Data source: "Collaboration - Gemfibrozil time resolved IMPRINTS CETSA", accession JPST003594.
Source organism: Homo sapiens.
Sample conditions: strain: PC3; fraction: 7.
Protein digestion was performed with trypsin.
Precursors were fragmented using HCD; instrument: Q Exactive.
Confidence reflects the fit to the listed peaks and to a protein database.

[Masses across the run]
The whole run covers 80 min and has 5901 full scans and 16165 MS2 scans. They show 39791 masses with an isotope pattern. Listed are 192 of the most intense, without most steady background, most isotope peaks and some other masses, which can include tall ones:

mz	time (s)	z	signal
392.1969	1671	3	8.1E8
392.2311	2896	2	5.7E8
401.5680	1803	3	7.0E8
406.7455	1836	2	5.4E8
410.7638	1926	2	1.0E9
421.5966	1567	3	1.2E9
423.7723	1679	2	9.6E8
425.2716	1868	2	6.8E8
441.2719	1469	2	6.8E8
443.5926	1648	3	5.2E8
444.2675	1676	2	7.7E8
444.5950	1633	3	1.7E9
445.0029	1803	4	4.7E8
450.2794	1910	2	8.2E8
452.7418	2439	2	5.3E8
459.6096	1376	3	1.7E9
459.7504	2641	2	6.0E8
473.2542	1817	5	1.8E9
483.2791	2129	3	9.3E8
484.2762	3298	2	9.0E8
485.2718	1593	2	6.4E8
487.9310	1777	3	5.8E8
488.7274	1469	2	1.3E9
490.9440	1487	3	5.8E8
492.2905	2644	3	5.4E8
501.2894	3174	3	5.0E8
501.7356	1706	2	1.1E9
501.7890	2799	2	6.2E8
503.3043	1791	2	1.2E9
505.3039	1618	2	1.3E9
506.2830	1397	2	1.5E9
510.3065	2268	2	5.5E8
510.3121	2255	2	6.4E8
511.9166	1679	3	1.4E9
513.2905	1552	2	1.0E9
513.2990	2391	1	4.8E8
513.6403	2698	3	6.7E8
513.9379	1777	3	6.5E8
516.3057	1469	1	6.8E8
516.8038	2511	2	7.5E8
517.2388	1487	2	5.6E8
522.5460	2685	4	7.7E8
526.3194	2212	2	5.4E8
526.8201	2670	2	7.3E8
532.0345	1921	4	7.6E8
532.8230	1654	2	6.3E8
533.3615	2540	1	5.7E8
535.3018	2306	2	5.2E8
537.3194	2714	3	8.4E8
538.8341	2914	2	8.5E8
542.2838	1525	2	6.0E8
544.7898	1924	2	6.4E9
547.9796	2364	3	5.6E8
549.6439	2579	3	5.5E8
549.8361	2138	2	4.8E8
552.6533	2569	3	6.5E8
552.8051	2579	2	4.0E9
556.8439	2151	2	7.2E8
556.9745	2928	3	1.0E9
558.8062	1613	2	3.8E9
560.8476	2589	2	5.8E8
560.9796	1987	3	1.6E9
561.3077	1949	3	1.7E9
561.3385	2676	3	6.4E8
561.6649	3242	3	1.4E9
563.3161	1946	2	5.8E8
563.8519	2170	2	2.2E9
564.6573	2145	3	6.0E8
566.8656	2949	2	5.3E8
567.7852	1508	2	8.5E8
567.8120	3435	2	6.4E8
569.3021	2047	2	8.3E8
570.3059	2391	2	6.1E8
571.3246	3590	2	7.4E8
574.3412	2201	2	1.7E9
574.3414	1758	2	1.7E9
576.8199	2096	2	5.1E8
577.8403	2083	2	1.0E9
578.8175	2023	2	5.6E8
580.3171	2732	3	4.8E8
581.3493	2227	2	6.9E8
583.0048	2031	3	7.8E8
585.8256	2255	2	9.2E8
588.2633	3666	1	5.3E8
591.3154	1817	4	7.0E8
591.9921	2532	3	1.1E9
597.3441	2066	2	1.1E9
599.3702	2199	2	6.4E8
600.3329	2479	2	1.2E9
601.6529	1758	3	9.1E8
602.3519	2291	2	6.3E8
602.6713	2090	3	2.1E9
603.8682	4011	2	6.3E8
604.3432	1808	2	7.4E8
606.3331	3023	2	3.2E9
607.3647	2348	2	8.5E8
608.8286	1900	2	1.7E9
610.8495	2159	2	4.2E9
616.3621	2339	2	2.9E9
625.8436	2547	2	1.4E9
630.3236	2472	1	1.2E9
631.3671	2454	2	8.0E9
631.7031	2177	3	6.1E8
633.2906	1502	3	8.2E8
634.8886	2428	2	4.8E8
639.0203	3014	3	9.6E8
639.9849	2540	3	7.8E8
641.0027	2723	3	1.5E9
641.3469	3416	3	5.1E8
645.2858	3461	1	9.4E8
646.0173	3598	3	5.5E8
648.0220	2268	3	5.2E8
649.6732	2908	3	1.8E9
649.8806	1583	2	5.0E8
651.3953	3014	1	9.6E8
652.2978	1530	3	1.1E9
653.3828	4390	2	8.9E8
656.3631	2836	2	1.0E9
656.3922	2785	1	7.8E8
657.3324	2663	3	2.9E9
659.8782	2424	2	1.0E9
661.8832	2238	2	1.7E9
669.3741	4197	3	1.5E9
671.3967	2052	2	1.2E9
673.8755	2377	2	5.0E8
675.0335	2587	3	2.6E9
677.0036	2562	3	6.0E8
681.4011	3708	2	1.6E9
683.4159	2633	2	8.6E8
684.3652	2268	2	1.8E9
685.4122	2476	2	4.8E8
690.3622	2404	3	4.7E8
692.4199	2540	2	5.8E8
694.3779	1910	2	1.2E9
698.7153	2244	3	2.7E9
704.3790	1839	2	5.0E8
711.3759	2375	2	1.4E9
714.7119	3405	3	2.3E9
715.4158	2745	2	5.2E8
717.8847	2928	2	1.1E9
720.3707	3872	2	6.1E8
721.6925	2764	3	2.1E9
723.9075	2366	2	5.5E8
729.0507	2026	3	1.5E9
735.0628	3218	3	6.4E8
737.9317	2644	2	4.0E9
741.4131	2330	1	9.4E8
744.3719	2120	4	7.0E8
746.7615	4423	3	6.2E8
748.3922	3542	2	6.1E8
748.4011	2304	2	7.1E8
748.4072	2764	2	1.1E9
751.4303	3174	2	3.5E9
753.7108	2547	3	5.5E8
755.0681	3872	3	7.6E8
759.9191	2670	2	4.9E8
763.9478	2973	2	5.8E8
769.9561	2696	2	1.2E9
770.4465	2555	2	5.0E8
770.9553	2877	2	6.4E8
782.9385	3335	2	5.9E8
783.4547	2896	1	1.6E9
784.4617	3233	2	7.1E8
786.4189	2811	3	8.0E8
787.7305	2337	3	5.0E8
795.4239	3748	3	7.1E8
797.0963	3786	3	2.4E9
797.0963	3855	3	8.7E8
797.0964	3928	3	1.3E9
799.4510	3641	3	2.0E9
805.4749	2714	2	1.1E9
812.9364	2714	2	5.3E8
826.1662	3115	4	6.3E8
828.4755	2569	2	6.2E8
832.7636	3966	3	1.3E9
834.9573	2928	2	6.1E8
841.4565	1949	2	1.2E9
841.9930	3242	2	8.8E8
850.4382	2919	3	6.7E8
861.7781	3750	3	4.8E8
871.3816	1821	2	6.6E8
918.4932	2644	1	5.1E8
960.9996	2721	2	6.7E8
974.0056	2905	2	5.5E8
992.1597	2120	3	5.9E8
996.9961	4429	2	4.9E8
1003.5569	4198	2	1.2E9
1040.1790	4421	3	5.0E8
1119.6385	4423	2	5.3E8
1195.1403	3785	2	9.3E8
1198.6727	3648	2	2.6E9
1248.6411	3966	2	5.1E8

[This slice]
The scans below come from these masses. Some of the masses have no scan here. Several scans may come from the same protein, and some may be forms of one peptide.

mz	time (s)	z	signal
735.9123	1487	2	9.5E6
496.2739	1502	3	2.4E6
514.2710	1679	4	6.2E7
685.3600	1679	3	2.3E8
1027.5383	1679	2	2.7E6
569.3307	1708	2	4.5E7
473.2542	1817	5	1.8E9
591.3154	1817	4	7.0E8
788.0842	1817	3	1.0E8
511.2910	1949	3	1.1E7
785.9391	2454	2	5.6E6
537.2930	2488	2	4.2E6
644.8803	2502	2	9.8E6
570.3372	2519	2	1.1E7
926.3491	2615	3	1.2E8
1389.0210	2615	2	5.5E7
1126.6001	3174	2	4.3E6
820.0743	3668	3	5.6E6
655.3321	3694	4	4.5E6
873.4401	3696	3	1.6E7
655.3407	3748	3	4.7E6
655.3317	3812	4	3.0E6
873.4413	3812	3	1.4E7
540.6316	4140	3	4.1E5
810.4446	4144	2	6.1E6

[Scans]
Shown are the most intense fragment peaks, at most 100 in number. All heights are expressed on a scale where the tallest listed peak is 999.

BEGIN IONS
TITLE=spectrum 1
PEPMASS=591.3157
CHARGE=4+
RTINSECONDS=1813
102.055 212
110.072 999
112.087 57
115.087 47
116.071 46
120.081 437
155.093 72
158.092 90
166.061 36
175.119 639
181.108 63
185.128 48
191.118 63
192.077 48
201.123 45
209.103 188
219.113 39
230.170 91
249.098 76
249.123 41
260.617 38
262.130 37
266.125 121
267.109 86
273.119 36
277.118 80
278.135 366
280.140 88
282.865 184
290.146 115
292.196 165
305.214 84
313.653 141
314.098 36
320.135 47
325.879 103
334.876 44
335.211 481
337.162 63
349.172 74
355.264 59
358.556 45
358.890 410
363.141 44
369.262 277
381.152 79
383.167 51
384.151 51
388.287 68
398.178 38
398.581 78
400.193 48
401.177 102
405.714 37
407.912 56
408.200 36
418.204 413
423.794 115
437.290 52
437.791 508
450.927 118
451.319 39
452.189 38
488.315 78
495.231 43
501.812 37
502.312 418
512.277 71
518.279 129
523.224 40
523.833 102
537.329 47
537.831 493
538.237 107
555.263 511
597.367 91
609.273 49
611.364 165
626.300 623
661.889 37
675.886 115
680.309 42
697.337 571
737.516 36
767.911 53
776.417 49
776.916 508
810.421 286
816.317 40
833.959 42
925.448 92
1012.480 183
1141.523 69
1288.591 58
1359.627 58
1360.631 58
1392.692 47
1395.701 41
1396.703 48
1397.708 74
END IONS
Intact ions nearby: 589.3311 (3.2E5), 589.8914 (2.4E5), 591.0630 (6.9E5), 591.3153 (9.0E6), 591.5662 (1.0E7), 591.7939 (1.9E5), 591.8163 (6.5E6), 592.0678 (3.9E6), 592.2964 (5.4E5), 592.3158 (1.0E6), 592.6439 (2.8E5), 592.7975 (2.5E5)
Putative peptide: (+304.21)-K(+304.21)HEAFESDLAAHQDR [99%]
Protein: Alpha-actinin-1 (ACTN1, P12814) (or a close relative)
Fragment assignments: imm. H = 110.07; y1 = 175.12; y5 = 626.30; y6 = 697.34; y4 = 555.26; b2^2+ = 437.79; b8^2+ = 776.92; b4^2+ = 537.83; b3^3+ = 335.21; imm. F = 120.08; b3^2+ = 502.31; y3 = 418.20; b4^3+ = 358.89; y4^2+ = 278.14; y7 = 810.42; b1^2+ = 369.26; imm. E = 102.06; internal AH = 209.10; y9 = 1012.48; b2^3+ = 292.20; b5^2+ = 611.36; y5^2+ = 313.65; b8^3+ = 518.28; internal HQ = 266.13; b6^3+ = 450.93; b6^2+ = 675.89; y2 = 290.15; y4-17 = 538.24; y3-17 = 401.18; y8 = 925.45; y1-17 = 158.09; internal AAH = 280.14; internal HE = 267.11; tag ion = 305.21; internal FE = 277.12; internal HQD = 381.15; internal HE-18 = 249.10; y6^2+ = 349.17; y10 = 1141.52; internal AF-28 = 191.12; internal AH-28 = 181.11; internal AHQ = 337.16; y12 iso1 = 1360.63; y12 = 1359.63; y11 = 1288.59; imm. R-17 = 112.09; b5^3+ = 407.91; b8-18^2+ = 767.91; y5-17 = 609.27; internal LA = 185.13; y3-18 = 400.19; internal FE-28 = 249.12; internal AF = 219.11; internal AHQD = 452.19; y7^2+ = 405.71; y2-17 = 273.12; b1 = 737.52; internal AAHQ = 408.20

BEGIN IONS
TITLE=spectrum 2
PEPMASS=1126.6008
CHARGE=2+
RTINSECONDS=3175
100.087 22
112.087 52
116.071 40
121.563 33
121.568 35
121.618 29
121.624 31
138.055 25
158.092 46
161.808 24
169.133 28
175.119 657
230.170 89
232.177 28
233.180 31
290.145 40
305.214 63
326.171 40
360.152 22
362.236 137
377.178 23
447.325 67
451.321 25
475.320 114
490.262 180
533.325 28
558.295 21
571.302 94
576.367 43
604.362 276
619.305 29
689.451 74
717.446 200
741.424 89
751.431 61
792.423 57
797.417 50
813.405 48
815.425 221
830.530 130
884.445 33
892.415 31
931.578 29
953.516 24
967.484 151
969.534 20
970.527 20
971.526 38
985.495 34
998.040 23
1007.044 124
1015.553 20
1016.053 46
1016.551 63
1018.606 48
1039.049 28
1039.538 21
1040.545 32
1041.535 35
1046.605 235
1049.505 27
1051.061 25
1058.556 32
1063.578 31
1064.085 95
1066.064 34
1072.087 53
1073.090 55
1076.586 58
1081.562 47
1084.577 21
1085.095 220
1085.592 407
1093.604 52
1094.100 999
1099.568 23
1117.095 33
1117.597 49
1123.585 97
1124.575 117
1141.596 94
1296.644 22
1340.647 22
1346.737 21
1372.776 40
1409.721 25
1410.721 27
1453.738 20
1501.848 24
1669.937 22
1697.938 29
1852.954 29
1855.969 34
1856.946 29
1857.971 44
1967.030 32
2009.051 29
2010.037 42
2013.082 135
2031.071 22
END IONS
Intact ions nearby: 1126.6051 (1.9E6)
Putative peptide: (+304.21)-GIEILTDM(+15.99)SRPVELSDR at M+1 [99%]
Protein: T-complex protein 1 subunit delta (CCT4, P50991)
Fragment assignments: precursor-64^2+ = 1094.10; y1 = 175.12; b3 = 604.36; b7 = 1046.61; y7 = 815.43; b4 = 717.45; y4 = 490.26; b1 = 362.24; b16-64 = 2013.08; b5 = 830.53; b2 = 475.32; y10-64 = 1141.60; a4 = 689.45; a2 = 447.33; tag ion = 305.21; imm. R-17 = 112.09; y7-18 = 797.42; precursor-18^2+ iso1 = 1117.60; a7 = 1018.61; y1-17 = 158.09; a3 = 576.37; y2 = 290.15; internal PVE = 326.17; b10-64 = 1372.78; y8 = 971.53; y9-17 = 1041.54; precursor-18^2+ = 1117.10; y9 = 1058.56; y9-18 = 1040.55; b6 = 931.58; b13-64 = 1697.94; y5 = 619.31; b16^2+ = 1039.05; y8-18 = 953.52; y3 = 377.18; y3-17 = 360.15

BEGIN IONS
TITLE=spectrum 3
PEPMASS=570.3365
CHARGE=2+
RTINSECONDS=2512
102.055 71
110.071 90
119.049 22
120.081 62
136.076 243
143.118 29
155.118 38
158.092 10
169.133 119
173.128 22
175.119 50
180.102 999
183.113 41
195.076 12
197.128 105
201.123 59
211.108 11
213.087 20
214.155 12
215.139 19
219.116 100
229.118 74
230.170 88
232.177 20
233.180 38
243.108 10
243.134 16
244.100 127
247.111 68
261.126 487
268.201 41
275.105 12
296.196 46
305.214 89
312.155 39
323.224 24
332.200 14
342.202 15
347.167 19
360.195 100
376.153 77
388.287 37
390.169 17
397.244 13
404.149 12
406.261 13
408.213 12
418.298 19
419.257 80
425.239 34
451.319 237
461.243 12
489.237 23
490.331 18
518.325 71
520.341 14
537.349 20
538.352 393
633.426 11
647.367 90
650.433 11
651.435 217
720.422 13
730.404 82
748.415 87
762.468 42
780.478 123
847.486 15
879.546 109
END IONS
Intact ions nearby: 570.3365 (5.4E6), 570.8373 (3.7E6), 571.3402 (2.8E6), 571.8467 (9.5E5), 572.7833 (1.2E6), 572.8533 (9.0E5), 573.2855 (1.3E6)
Putative peptide: M(+15.99)LVELSK(+304.21) [99%]
Protein: T-complex protein 1 subunit delta (CCT4, P50991)
Fragment assignments: b2 = 261.13; y2 = 538.35; y1 = 451.32; y3 = 651.44; y4 = 780.48; y5 = 879.55; b2-64 = 197.13; b3 = 360.20; tag ion = 305.21; imm. E = 102.06; b3-64 = 296.20; y4-18 = 762.47; b4-64 = 425.24; b4 = 489.24; internal LVE = 342.20; y2-18 = 520.34; a3 = 332.20; a4 = 461.24; y3-18 = 633.43

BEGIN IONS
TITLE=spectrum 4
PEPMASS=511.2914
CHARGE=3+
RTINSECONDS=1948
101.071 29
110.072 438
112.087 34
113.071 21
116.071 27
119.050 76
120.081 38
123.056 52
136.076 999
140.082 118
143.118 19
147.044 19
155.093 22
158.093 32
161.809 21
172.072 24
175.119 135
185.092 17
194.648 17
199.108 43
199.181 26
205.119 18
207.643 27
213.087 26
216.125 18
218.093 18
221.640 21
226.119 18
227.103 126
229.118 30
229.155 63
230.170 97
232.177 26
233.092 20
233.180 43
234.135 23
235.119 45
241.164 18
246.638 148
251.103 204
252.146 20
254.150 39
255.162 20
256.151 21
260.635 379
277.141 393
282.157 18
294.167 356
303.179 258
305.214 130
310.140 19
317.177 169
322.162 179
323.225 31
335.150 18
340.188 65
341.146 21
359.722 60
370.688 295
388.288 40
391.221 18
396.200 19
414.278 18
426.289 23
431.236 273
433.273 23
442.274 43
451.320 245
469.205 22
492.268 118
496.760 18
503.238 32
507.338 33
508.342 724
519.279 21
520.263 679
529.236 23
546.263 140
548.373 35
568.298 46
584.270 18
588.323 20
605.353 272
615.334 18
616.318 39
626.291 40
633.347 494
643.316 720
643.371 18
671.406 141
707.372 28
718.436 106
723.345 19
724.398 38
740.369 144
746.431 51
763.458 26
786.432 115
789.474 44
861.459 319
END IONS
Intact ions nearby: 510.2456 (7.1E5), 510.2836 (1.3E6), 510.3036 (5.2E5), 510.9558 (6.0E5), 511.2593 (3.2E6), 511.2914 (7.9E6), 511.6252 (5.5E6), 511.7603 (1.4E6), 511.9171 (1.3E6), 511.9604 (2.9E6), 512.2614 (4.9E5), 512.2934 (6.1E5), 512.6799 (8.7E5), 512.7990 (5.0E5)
Putative peptide: HRPELIDYGK(+304.21) [99%]
Protein: Alpha-actinin-1 (ACTN1, P12814)
Fragment assignments: imm. Y = 136.08; y2 = 508.34; b4 = 520.26; b5 = 633.35; imm. H = 110.07; b2-17 = 277.14; b4^2+ = 260.64; b2 = 294.17; b7 = 861.46; b7^2+ = 431.24; a5 = 605.35; y1 = 451.32; b5^2+ = 317.18; y3 = 671.41; tag ion = 305.21; internal PE = 227.10; a4 = 492.27; y4 = 786.43; a6 = 718.44; internal PEL = 340.19; b6 = 746.43; internal PELID = 568.30; internal PE-28 = 199.11; b5-17 = 616.32; imm. R-17 = 112.09; b4-17 = 503.24; internal ID = 229.12; b3 = 391.22; b5-18 = 615.33

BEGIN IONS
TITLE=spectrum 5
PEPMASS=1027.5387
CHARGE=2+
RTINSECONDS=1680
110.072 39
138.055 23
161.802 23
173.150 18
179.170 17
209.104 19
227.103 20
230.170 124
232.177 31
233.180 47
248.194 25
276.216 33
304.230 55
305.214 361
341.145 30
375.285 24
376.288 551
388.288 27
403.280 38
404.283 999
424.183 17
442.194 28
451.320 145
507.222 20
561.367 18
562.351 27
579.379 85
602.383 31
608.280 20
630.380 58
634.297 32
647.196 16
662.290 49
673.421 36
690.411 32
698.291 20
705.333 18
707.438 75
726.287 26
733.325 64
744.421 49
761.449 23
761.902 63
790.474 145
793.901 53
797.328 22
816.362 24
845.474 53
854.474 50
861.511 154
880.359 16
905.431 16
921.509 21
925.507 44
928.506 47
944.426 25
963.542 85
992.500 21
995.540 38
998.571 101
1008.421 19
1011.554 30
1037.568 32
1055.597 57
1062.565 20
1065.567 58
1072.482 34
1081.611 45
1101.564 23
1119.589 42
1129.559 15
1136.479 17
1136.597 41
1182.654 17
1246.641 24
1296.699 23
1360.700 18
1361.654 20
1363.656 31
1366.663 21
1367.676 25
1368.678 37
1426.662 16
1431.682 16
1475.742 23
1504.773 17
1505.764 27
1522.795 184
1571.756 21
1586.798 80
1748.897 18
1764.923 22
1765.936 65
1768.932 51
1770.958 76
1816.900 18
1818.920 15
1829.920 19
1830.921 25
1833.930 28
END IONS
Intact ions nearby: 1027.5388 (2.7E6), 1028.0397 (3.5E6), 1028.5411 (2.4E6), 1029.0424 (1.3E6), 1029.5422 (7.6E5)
Putative peptide: (+304.21)-VPENTM(+15.99)HAM(+15.99)QQK(+304.21) [99%]
Protein: Alpha-actinin-1 (ACTN1, P12814)
Fragment assignments: b1 = 404.28; a1 = 376.29; tag ion = 305.21; y5-64 = 861.51; y4-64 = 790.47; y1 = 451.32; y6-64 = 998.57; y2 = 579.38; y11-64 = 1586.80; y3 = 707.44; b3 = 630.38; b7-64 = 1065.57; b5 = 845.47; y4 = 854.47; b4 = 744.42; b6-64 = 928.51; y5 = 925.51; b8-64 = 1136.60; imm. H = 110.07; precursor-64^2+ = 995.54; y3-17 = 690.41; a3 = 602.38; internal PEN = 341.15; internal PENT = 442.19; y2-17 = 562.35; internal PENTM(+15.99)H = 726.29; a7 = 1101.56; b6 = 992.50; y6 = 1062.57; y2-18 = 561.37; y9-64 = 1360.70; b7 = 1129.56

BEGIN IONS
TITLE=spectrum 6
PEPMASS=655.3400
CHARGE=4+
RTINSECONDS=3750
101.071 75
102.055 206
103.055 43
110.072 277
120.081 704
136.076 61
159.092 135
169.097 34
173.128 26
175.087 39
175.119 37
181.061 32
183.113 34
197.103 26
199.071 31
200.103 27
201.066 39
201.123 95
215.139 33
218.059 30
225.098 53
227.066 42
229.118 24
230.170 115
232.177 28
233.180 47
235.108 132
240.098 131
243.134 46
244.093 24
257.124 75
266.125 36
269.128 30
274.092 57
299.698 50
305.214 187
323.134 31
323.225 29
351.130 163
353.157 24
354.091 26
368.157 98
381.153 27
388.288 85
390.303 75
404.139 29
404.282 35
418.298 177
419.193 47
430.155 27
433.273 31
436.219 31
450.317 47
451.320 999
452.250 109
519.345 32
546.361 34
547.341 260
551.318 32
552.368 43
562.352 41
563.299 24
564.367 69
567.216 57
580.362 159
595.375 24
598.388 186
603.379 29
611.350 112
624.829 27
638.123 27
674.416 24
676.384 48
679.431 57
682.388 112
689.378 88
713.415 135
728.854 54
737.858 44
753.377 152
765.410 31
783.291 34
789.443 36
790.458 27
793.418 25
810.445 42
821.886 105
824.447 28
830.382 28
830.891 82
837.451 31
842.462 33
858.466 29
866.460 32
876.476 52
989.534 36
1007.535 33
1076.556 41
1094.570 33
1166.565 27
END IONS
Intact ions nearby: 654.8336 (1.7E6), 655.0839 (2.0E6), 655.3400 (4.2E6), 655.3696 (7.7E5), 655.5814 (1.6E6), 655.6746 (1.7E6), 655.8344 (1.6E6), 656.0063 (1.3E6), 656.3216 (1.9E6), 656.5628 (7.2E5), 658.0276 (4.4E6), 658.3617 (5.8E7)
Putative peptide: (+304.21)-M(+15.99)VSDINNAWGC(+57.02)LEQVEK(+304.21) at M+1 [65%]; (+304.21)-M(+15.99)VSDINN(+0.98)AWGC(+57.02)LEQVEK(+304.21) [10%]; (+304.21)-M(+15.99)VSDIN(+0.98)NAWGC(+57.02)LEQVEK(+304.21) [5%]
The extra dalton could be deamidation or an isotope peak.
Protein: Alpha-actinin-1 (ACTN1, P12814), if the peptide is right
Fragment assignments under the best match: y1 = 451.32; imm. E = 102.06; tag ion = 305.21; y2 = 580.36; b4 = 753.38; imm. W = 159.09; b1 = 452.25; b4-64 = 689.38; imm. Q = 101.07; y3 = 679.43; y2-18 = 562.35; b5 = 866.46; b2 = 551.32; internal WGC(+57.02) = 404.14; y4-17 = 790.46; y8-18^2+ = 624.83

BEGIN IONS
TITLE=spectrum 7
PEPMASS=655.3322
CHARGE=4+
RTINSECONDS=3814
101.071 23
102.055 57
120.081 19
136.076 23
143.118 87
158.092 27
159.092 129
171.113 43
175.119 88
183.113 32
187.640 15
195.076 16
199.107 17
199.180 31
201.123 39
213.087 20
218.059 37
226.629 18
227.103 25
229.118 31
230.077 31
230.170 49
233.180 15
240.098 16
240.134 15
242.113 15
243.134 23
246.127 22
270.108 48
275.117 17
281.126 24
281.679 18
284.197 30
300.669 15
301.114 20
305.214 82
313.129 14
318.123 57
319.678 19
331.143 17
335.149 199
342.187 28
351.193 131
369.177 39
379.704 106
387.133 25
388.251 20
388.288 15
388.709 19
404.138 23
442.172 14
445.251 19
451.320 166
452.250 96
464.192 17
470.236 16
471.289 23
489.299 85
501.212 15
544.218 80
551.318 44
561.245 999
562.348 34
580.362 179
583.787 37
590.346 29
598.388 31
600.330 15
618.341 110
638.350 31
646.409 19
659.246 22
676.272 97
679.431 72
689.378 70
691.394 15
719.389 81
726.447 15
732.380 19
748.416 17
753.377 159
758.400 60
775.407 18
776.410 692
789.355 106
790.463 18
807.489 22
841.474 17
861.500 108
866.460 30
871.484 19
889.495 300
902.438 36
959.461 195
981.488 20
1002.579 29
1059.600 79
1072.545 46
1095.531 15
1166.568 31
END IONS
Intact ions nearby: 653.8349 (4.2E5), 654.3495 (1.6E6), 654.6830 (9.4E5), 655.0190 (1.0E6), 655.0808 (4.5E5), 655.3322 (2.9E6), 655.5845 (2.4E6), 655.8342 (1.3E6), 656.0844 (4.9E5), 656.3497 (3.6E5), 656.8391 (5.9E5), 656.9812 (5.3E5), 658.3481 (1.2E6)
Putative peptide: (+304.21)-M(+15.99)VSDIN(+0.98)NAWGC(+57.02)LEQVEK(+304.21) [90%]; (+304.21)-M(+15.99)VSDINN(+0.98)AWGC(+57.02)LEQVEK(+304.21) [10%]
Localization is not certain.
Protein: Alpha-actinin-1 (ACTN1, P12814)
Fragment assignments under the best match: y2 = 580.36; y1 = 451.32; b4 = 753.38; imm. W = 159.09; b1 = 452.25; tag ion = 305.21; y3 = 679.43; b4-64 = 689.38; imm. E = 102.06; b2 = 551.32; y2-18 = 562.35; b8 = 1166.57; b3 = 638.35; b5 = 866.46; imm. Q = 101.07; y4 = 807.49; b6 = 981.49; y2-18^2+ = 281.68; y4-17 = 790.46; b7 = 1095.53

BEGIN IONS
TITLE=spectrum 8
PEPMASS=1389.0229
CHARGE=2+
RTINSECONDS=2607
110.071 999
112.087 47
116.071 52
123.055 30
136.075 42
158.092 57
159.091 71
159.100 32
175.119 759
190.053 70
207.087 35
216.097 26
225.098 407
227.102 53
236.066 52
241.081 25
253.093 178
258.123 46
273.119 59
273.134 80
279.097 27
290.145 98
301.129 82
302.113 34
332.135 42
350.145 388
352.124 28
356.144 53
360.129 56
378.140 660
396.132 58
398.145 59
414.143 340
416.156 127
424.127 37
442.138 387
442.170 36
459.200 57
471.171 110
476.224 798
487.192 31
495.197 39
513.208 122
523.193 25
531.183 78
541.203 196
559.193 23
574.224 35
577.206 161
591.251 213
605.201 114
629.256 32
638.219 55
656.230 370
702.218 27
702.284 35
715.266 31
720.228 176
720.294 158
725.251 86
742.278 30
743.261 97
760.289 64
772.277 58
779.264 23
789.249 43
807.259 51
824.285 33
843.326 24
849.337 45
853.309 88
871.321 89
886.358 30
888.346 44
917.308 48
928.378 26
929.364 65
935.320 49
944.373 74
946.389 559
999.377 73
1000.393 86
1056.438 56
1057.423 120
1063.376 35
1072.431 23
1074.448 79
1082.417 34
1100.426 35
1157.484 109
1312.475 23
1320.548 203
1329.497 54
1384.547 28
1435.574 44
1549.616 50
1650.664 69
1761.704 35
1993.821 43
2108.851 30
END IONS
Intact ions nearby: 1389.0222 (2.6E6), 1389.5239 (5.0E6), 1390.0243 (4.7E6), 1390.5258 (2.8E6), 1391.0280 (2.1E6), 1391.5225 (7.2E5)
Putative peptide: (+42.01)-M(+15.99)DHYDSQQTNDYM(+15.99)QPEEDWDR [99%]
Protein: Alpha-actinin-1 (ACTN1, P12814)
Fragment assignments: imm. H = 110.07; y3 = 476.22; y1 = 175.12; b3-64 = 378.14; y7 = 946.39; internal DH-28 = 225.10; b3 = 442.14; b5-64 = 656.23; a3 = 414.14; y4 = 591.25; y10-64 = 1320.55; b4-64 = 541.20; internal DH = 253.09; b5 = 720.23; a4 = 577.21; y5 = 720.29; internal DHY = 416.16; y8-17 = 1057.42; b4 = 605.20; internal PEED = 471.17; y9-64 = 1157.48; y2 = 290.15; b6-64 = 743.26; b7-64 = 871.32; internal HY = 301.13; internal HY-28 = 273.13; y8 = 1074.45; internal DHYD = 531.18; b8-64 = 999.38; imm. W = 159.09; b1 = 190.05; y13-64 = 1650.66; y7-17 = 929.36; y2-17 = 273.12; internal PEEDWD = 772.28; y1-17 = 158.09; y3-17 = 459.20; y8-18 = 1056.44; b11-64 = 1329.50; internal PEE = 356.14; internal PE = 227.10; b6 = 807.26; y12-64 = 1549.62; b7 = 935.32; b7-18 = 917.31; imm. R-17 = 112.09; y6 = 849.34; y11-64 = 1435.57; y16-64 = 1993.82; b6-18 = 789.25; imm. Y = 136.08; b3-18 = 424.13; y5-18 = 702.28; b8 = 1063.38; y4-17 = 574.22; b9-64 = 1100.43; internal DW = 302.11; y17-64 = 2108.85; y10 = 1384.55; internal YD = 279.10; b5-18 = 702.22; y7-18 = 928.38; internal SQ = 216.10; b2-64 = 241.08; a6 = 779.26

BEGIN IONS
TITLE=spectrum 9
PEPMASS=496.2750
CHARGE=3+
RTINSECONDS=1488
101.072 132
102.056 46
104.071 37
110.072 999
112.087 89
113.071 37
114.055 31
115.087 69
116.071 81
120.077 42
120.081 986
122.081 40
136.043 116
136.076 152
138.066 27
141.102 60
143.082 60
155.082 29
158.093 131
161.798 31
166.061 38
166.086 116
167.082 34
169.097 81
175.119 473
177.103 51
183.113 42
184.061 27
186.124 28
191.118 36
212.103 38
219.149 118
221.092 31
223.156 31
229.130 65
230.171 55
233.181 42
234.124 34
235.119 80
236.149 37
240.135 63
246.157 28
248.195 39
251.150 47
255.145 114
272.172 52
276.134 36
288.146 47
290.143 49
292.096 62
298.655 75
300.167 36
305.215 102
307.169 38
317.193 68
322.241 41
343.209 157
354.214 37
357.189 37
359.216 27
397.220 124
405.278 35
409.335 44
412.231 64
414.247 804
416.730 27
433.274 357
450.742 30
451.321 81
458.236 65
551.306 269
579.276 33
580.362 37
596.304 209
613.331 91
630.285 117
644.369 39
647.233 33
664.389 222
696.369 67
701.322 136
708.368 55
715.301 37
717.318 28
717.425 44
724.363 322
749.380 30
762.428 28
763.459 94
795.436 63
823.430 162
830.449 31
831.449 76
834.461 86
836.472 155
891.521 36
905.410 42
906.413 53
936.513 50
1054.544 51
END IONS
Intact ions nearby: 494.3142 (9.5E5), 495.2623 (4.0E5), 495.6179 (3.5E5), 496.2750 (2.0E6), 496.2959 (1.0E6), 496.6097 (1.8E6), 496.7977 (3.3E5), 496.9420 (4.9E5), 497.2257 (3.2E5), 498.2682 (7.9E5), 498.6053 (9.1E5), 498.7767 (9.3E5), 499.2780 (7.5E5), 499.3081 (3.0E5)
Putative peptide: (+304.21)-QM(+31.99)QVLHPAAR [90%]
Protein: T-complex protein 1 subunit delta (CCT4, P50991)
Fragment assignments: imm. H = 110.07; y4 = 414.25; y1 = 175.12; b1 = 433.27; b3 = 724.36; y5 = 551.31; y6 = 664.39; b2 = 596.30; b4 = 823.43; imm. Q = 101.07; y1-17 = 158.09; y4-17 = 397.22; tag ion = 305.22; y7 = 763.46; imm. R-17 = 112.09; internal PA = 169.10; internal HP = 235.12; internal AA-28 = 115.09; y3 = 317.19; a3 = 696.37; y2-17 = 229.13; a4 = 795.44; internal PAA = 240.14; internal M(+31.99)Q = 292.10; internal AA = 143.08; internal PA-28 = 141.10; y9 = 1054.54; b5 = 936.51; internal LH = 251.15; y8 = 891.52; y3-17 = 300.17; a1 = 405.28; b2-17 = 579.28; internal LH-28 = 223.16; y2 = 246.16

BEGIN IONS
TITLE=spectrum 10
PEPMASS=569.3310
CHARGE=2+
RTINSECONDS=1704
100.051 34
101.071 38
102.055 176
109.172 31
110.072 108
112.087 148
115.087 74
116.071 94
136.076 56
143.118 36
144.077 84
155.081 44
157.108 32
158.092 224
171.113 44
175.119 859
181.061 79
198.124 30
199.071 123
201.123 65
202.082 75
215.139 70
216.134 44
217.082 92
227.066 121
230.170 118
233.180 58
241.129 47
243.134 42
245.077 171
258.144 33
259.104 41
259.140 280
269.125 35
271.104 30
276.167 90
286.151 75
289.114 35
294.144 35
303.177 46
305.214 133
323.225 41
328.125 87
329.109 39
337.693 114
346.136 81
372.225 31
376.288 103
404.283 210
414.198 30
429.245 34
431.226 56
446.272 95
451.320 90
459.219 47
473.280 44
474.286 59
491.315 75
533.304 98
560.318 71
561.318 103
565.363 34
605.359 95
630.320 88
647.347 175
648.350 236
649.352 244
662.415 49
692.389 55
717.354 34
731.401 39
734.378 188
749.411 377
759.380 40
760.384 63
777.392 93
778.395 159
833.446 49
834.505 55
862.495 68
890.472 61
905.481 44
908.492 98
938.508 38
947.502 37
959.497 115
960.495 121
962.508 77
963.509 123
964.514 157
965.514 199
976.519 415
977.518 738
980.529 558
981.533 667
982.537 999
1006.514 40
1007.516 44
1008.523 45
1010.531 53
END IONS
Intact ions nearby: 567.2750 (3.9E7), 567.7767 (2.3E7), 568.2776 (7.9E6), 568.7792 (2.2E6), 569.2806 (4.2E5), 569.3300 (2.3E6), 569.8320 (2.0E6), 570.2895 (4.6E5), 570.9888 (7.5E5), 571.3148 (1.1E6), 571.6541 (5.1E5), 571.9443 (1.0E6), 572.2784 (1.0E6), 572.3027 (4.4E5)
Putative peptide: (+304.21)-VSNSGITR [99%]
Protein: T-complex protein 1 subunit delta (CCT4, P50991)
Fragment assignments: y1 = 175.12; b5 = 749.41; y2-17 = 259.14; y1-17 = 158.09; b1 = 404.28; y7 = 734.38; y6 = 647.35; imm. R-17 = 112.09; tag ion = 305.21; a1 = 376.29; y5 = 533.30; y4 = 446.27; b3 = 605.36; y2 = 276.17; y6-17 = 630.32; internal SNSG = 346.14; b2 = 491.32; b6 = 862.50; b4 = 692.39; a6 = 834.51; internal NSG = 259.10; b5-18 = 731.40; internal SNS = 289.11; y7-17 = 717.35; y4-17 = 429.25; internal SGI = 258.14; y1-18 = 157.11; y3-17 = 372.23; internal SNS-18 = 271.10

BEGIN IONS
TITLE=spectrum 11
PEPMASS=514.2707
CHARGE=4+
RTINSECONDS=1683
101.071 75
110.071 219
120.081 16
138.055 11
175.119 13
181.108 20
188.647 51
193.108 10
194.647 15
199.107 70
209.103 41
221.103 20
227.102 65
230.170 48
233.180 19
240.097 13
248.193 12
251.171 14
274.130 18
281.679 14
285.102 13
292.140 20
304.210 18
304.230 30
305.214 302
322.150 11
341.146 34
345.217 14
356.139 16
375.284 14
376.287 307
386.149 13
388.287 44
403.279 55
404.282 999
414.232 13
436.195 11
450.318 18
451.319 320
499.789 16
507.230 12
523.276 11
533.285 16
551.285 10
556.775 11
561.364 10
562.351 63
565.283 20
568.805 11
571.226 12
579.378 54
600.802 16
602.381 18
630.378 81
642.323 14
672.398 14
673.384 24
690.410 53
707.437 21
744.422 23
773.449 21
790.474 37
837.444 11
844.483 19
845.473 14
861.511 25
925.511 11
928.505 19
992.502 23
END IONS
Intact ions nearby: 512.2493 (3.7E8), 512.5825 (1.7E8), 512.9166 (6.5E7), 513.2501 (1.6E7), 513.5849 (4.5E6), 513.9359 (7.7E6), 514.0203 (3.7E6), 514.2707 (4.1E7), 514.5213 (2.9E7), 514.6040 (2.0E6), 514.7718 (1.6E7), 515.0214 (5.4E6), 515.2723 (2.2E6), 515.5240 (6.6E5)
Same neutral mass as scan 5, at another charge and at about the same time. The peaks in common include scan 5's b3, b4, b5, b6, y1, y2, y3 and y5.
Putative peptide: (+304.21)-VPENTM(+15.99)HAM(+15.99)QQK(+304.21) [99%]
Protein: Alpha-actinin-1 (ACTN1, P12814)
Fragment assignments: b1 = 404.28; y1 = 451.32; a1 = 376.29; tag ion = 305.21; imm. H = 110.07; b3 = 630.38; imm. Q = 101.07; internal PE-28 = 199.11; internal PE = 227.10; y2-17 = 562.35; y2 = 579.38; y3-17 = 690.41; internal HA = 209.10; y4-64 = 790.47; internal PEN = 341.15; y5-64 = 861.51; b4 = 744.42; b6 = 992.50; y3 = 707.44; b7^2+ = 565.28; internal HA-28 = 181.11; b6-64 = 928.51; a3 = 602.38; b8^2+ = 600.80; internal M(+15.99)HA = 356.14; y2-17^2+ = 281.68; b5 = 845.47; internal TM(+15.99)H = 386.15; internal M(+15.99)H = 285.10; y5 = 925.51; b7-17^2+ = 556.78; y4-17 = 837.44; y6-17^2+ = 523.28; y2-18 = 561.36

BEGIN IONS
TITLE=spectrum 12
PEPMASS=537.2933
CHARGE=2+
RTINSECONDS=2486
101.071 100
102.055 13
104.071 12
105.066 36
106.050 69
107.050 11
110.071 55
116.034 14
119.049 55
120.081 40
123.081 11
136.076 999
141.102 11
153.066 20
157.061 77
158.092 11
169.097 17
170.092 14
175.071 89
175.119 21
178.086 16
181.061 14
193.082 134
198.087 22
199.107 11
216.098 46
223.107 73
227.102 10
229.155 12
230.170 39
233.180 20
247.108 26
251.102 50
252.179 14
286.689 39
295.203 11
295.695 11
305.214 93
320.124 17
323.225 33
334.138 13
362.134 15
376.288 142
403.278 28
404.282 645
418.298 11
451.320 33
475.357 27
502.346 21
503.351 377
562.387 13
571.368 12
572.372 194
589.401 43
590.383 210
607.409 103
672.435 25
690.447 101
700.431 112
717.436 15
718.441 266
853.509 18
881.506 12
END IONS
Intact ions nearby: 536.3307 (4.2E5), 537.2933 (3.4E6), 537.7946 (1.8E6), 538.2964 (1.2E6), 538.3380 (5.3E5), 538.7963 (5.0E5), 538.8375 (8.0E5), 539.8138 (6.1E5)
Putative peptide: (+304.21)-VVSQYSS [98%]
Protein: T-complex protein 1 subunit delta (CCT4, P50991)
Fragment assignments: imm. Y = 136.08; b1 = 404.28; b2 = 503.35; b4 = 718.44; b3 = 590.38; b3-18 = 572.37; a1 = 376.29; y2 = 193.08; b4-18 = 700.43; a4 = 690.45; imm. Q = 101.07; tag ion = 305.21; y2-18 = 175.07; internal YS-28 = 223.11; y1 = 106.05; internal YS = 251.10; internal SQ = 216.10; a2 = 475.36; internal SQ-18 = 198.09; a5 = 853.51; a3 = 562.39; b5 = 881.51

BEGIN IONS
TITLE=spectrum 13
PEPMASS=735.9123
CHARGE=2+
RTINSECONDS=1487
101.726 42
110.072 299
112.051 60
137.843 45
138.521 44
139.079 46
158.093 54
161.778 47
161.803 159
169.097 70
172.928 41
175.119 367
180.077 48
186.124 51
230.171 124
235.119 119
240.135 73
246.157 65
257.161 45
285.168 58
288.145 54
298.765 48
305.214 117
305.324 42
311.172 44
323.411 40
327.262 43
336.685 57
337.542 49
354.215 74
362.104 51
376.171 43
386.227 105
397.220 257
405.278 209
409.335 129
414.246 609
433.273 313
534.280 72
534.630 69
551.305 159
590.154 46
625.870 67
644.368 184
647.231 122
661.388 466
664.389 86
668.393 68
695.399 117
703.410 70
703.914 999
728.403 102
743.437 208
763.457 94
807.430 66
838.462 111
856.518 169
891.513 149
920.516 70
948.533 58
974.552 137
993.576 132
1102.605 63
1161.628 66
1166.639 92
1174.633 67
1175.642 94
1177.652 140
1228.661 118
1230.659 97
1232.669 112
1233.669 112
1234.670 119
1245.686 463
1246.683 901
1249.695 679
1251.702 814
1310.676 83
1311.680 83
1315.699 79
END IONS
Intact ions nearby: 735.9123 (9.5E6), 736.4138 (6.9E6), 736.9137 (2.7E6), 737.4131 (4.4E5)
Relative to scan 9, the neutral mass is about 15.99 Da lighter. Recurring here: that scan's b1, y1, y2, y4, y5, y6, y7 and y8. Shifted by that mass: scan 9's b4 to 807.43, b5 to 920.52.
Putative peptide: (+304.21)-QM(+15.99)QVLHPAAR [99%]
Protein: T-complex protein 1 subunit delta (CCT4, P50991)
Fragment assignments: precursor-64^2+ = 703.91; y4 = 414.25; y1 = 175.12; b1 = 433.27; imm. H = 110.07; y4-17 = 397.22; a1 = 405.28; b4-64 = 743.44; b3-64 = 644.37; b5-64 = 856.52; y5 = 551.31; y8 = 891.51; y9-64 = 974.55; b6-64 = 993.58; tag ion = 305.21; y7 = 763.46; y6 = 664.39; internal PAA = 240.14; y5-17 = 534.28; b5 = 920.52; b4 = 807.43; y2 = 246.16; y1-17 = 158.09

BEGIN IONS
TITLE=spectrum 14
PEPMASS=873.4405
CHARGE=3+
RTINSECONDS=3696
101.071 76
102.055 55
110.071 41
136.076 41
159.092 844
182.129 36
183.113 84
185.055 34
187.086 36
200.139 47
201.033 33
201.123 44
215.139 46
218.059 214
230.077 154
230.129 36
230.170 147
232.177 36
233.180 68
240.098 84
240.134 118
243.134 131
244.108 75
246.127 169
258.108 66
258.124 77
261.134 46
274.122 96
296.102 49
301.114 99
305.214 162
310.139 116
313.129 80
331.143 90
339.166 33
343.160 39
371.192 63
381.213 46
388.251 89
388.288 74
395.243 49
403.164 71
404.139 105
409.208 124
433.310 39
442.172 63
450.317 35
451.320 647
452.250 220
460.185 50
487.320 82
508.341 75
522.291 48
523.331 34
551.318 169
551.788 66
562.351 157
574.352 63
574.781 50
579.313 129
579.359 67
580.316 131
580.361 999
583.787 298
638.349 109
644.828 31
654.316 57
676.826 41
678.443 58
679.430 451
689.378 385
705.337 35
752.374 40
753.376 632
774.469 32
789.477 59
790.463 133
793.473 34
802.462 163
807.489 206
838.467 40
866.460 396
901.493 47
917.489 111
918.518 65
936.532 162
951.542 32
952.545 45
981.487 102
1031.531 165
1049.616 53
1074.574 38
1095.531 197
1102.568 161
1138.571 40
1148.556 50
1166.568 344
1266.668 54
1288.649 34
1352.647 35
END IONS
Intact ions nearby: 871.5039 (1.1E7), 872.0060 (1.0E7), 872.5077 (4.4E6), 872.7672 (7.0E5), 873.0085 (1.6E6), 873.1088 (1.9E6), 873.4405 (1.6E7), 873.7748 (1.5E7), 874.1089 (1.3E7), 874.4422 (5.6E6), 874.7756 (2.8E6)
The same neutral mass as scan 7, at another charge, but 2 min earlier. The peaks in common include that scan's b5, b6, b7, b8, y1, y2, y3 and y4.
Putative peptide: (+304.21)-M(+15.99)VSDIN(+0.98)NAWGC(+57.02)LEQVEK(+304.21) [95%]; (+304.21)-M(+15.99)VSDINN(+0.98)AWGC(+57.02)LEQVEK(+304.21) [5%]
Localization is not certain.
Protein: Alpha-actinin-1 (ACTN1, P12814)
Fragment assignments under the best match: y2 = 580.36; imm. W = 159.09; y1 = 451.32; b4 = 753.38; y3 = 679.43; b5 = 866.46; b4-64 = 689.38; b8 = 1166.57; b1 = 452.25; internal GC(+57.02) = 218.06; y4 = 807.49; b7 = 1095.53; b2 = 551.32; internal C(+57.02)L-28 = 246.13; b7-64 = 1031.53; b5-64 = 802.46; tag ion = 305.21; y5 = 936.53; b8-64 = 1102.57; y2-18 = 562.35; internal N(+0.98)N = 230.08; y4-17 = 790.46; internal LE = 243.13; b6-64 = 917.49; b3 = 638.35; internal WGC(+57.02) = 404.14; b6 = 981.49; internal N(+0.98)NA = 301.11; internal C(+57.02)L = 274.12; internal GC(+57.02)L = 331.14; internal EQ-18 = 240.10; b2-64 = 487.32; internal AW = 258.12; imm. Q = 101.07; internal WG = 244.11; internal C(+57.02)LE = 403.16; internal EQ = 258.11; y5-18 = 918.52; internal LEQ = 371.19; b3-64 = 574.35; y4-18 = 789.48; imm. E = 102.06; y8 = 1266.67; y6 = 1049.62; b8-18 = 1148.56; internal GC(+57.02)LE = 460.19; y4-18^2+ = 395.24; internal LE-28 = 215.14; a5 = 838.47; a8 = 1138.57; y1-18 = 433.31; internal IN(+0.98)N = 343.16; internal AW-28 = 230.13; b9 = 1352.65; b9-64 = 1288.65

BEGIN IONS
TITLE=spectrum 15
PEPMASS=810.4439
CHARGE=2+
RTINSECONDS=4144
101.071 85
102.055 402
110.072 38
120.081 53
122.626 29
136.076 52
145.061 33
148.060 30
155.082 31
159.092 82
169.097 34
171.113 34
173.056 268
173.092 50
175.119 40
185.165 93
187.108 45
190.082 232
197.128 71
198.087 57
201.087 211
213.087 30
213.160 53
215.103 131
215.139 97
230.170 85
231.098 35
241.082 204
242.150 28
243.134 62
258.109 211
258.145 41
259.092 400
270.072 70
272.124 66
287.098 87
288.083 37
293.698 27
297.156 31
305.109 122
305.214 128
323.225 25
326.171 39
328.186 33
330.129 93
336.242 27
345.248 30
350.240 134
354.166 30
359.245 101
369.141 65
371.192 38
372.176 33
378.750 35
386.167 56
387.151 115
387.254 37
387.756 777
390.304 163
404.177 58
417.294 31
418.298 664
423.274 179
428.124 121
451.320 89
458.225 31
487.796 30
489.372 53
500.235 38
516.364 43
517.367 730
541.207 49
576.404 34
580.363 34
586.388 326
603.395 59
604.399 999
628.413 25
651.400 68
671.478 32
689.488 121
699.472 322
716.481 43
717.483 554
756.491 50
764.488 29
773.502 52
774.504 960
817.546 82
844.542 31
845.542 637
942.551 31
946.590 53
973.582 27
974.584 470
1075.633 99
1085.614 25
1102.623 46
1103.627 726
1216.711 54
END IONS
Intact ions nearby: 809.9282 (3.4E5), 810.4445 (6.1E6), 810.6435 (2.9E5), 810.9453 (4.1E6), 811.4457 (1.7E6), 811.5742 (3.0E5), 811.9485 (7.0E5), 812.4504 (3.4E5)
Putative peptide: (+304.21)-LVSIGAEEIVDGN [99%]
Protein: Alpha-actinin-1 (ACTN1, P12814) (or a close relative)
Fragment assignments: b3 = 604.40; b5 = 774.50; b2 = 517.37; b8 = 1103.63; b1 = 418.30; b6 = 845.54; b4 = 717.48; b7 = 974.58; imm. E = 102.06; internal EE = 259.09; b3-18 = 586.39; b4-18 = 699.47; y2-17 = 173.06; y2 = 190.08; internal AE = 201.09; internal GAE = 258.11; internal EE-18 = 241.08; a1 = 390.30; internal VD = 215.10; tag ion = 305.21; y3 = 305.11; a4 = 689.49; y4-17 = 387.15; a8 = 1075.63; internal EI-28 = 215.14; internal IV-28 = 185.17; internal AEE = 330.13; y3-18 = 287.10; a6 = 817.55; internal VDG = 272.12; internal EI = 243.13; y4 = 404.18; y4-18 = 386.17; b9 = 1216.71; internal IV = 213.16; a7 = 946.59; a2 = 489.37; internal AE-28 = 173.09; b5-18 = 756.49; internal VS = 187.11; internal SIG = 258.15; internal IGAE = 371.19; y5-17 = 500.24; y3-17 = 288.08; internal EE-28 = 231.10; internal IG = 171.11; a3 = 576.40; internal VS-18 = 169.10; internal EEI = 372.18; internal IVD = 328.19; internal EEI-18 = 354.17; internal IGA = 242.15; b8-18 = 1085.61

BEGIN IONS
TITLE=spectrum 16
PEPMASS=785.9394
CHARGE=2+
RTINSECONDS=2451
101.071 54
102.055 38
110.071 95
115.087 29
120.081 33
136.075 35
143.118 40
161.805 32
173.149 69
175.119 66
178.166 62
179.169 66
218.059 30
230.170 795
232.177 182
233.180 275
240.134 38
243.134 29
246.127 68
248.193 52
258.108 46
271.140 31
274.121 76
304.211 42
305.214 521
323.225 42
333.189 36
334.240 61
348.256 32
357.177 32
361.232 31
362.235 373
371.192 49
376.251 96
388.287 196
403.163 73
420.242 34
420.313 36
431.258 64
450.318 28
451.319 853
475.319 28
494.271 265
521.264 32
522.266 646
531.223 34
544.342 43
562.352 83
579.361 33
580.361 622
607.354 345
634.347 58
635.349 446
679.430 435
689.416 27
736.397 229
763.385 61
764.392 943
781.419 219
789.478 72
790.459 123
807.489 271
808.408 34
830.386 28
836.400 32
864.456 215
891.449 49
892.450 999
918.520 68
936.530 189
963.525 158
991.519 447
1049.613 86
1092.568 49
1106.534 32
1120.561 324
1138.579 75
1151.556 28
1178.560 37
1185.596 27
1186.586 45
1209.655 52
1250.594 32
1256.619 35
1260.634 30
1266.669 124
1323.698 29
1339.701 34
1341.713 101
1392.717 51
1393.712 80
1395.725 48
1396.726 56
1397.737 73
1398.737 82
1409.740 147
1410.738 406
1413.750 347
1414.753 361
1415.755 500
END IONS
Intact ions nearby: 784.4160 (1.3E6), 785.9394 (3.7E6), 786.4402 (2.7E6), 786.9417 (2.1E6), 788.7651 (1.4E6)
Compared with scan 14, the neutral mass is about 1047.44 Da lighter. Recurring here: scan 14's y1, y2, y3, y4, y5 and y6.
Putative peptide: (+304.21)-GC(+57.02)LEQVEK(+304.21) [99%]
Protein: Alpha-actinin-1 (ACTN1, P12814)
Fragment assignments: b5 = 892.45; b4 = 764.39; y1 = 451.32; b2 = 522.27; y2 = 580.36; tag ion = 305.21; b6 = 991.52; b3 = 635.35; y3 = 679.43; b1 = 362.24; a3 = 607.35; b7 = 1120.56; y4 = 807.49; a2 = 494.27; a4 = 736.40; a5 = 864.46; y5 = 936.53; a6 = 963.53; y4-17 = 790.46; y6 = 1049.61; y2-18 = 562.35; internal C(+57.02)L = 274.12; internal C(+57.02)LE = 403.16; y4-18 = 789.48; internal C(+57.02)L-28 = 246.13; y5-18 = 918.52; a1 = 334.24; imm. Q = 101.07; y7 = 1209.66; internal LEQ = 371.19; a7 = 1092.57; internal EQ = 258.11; imm. E = 102.06; internal C(+57.02)LEQ = 531.22; internal EQV = 357.18; internal LE = 243.13

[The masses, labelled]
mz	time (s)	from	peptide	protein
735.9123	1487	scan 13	(+304.21)-QM(+15.99)QVLHPAAR	CCT4
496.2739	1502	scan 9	(+304.21)-QM(+31.99)QVLHPAAR	CCT4
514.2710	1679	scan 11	(+304.21)-VPENTM(+15.99)HAM(+15.99)QQK(+304.21)	ACTN1
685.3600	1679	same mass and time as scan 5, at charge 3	(+304.21)-VPENTM(+15.99)HAM(+15.99)QQK(+304.21)	ACTN1
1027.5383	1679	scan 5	(+304.21)-VPENTM(+15.99)HAM(+15.99)QQK(+304.21)	ACTN1
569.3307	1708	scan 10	(+304.21)-VSNSGITR	CCT4
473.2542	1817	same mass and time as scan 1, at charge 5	(+304.21)-K(+304.21)HEAFESDLAAHQDR	ACTN1 (or a close relative)
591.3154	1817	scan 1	(+304.21)-K(+304.21)HEAFESDLAAHQDR	ACTN1 (or a close relative)
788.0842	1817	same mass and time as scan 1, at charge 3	(+304.21)-K(+304.21)HEAFESDLAAHQDR	ACTN1 (or a close relative)
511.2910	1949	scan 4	HRPELIDYGK(+304.21)	ACTN1
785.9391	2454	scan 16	(+304.21)-GC(+57.02)LEQVEK(+304.21)	ACTN1
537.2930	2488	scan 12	(+304.21)-VVSQYSS	CCT4
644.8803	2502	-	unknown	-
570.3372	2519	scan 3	M(+15.99)LVELSK(+304.21)	CCT4
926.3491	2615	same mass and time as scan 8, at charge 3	(+42.01)-M(+15.99)DHYDSQQTNDYM(+15.99)QPEEDWDR	ACTN1
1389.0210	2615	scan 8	(+42.01)-M(+15.99)DHYDSQQTNDYM(+15.99)QPEEDWDR	ACTN1
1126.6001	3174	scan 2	(+304.21)-GIEILTDM(+15.99)SRPVELSDR at M+1	CCT4
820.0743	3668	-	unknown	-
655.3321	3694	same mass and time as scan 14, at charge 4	(+304.21)-M(+15.99)VSDIN(+0.98)NAWGC(+57.02)LEQVEK(+304.21) (site uncertain)	ACTN1
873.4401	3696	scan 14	(+304.21)-M(+15.99)VSDIN(+0.98)NAWGC(+57.02)LEQVEK(+304.21) (site uncertain)	ACTN1
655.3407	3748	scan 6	(+304.21)-M(+15.99)VSDINNAWGC(+57.02)LEQVEK(+304.21) at M+1 (uncertain)	ACTN1, if the peptide is right
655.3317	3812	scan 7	(+304.21)-M(+15.99)VSDIN(+0.98)NAWGC(+57.02)LEQVEK(+304.21) (site uncertain)	ACTN1
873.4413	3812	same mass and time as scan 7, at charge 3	(+304.21)-M(+15.99)VSDIN(+0.98)NAWGC(+57.02)LEQVEK(+304.21) (site uncertain)	ACTN1
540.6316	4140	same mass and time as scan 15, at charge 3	(+304.21)-LVSIGAEEIVDGN	ACTN1 (or a close relative)
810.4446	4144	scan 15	(+304.21)-LVSIGAEEIVDGN	ACTN1 (or a close relative)

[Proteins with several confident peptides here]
- Scans 1, 4, 5, 7, 8, 11, 14, 15 and 16: 7 peptides of Alpha-actinin-1 (ACTN1, P12814). These scans cover residues 1-21, 107-119, 186-195, 301-312, 360-376 and 436-450 of its 892 residues. 2 of the peptides could also come from a close relative. Scan 6 may belong here too.
- Scans 2, 3, 9, 10, 12 and 13: 5 peptides of T-complex protein 1 subunit delta (CCT4, P50991). These scans cover residues 80-96, 144-160, 175-181 and 233-240 of its 539 residues.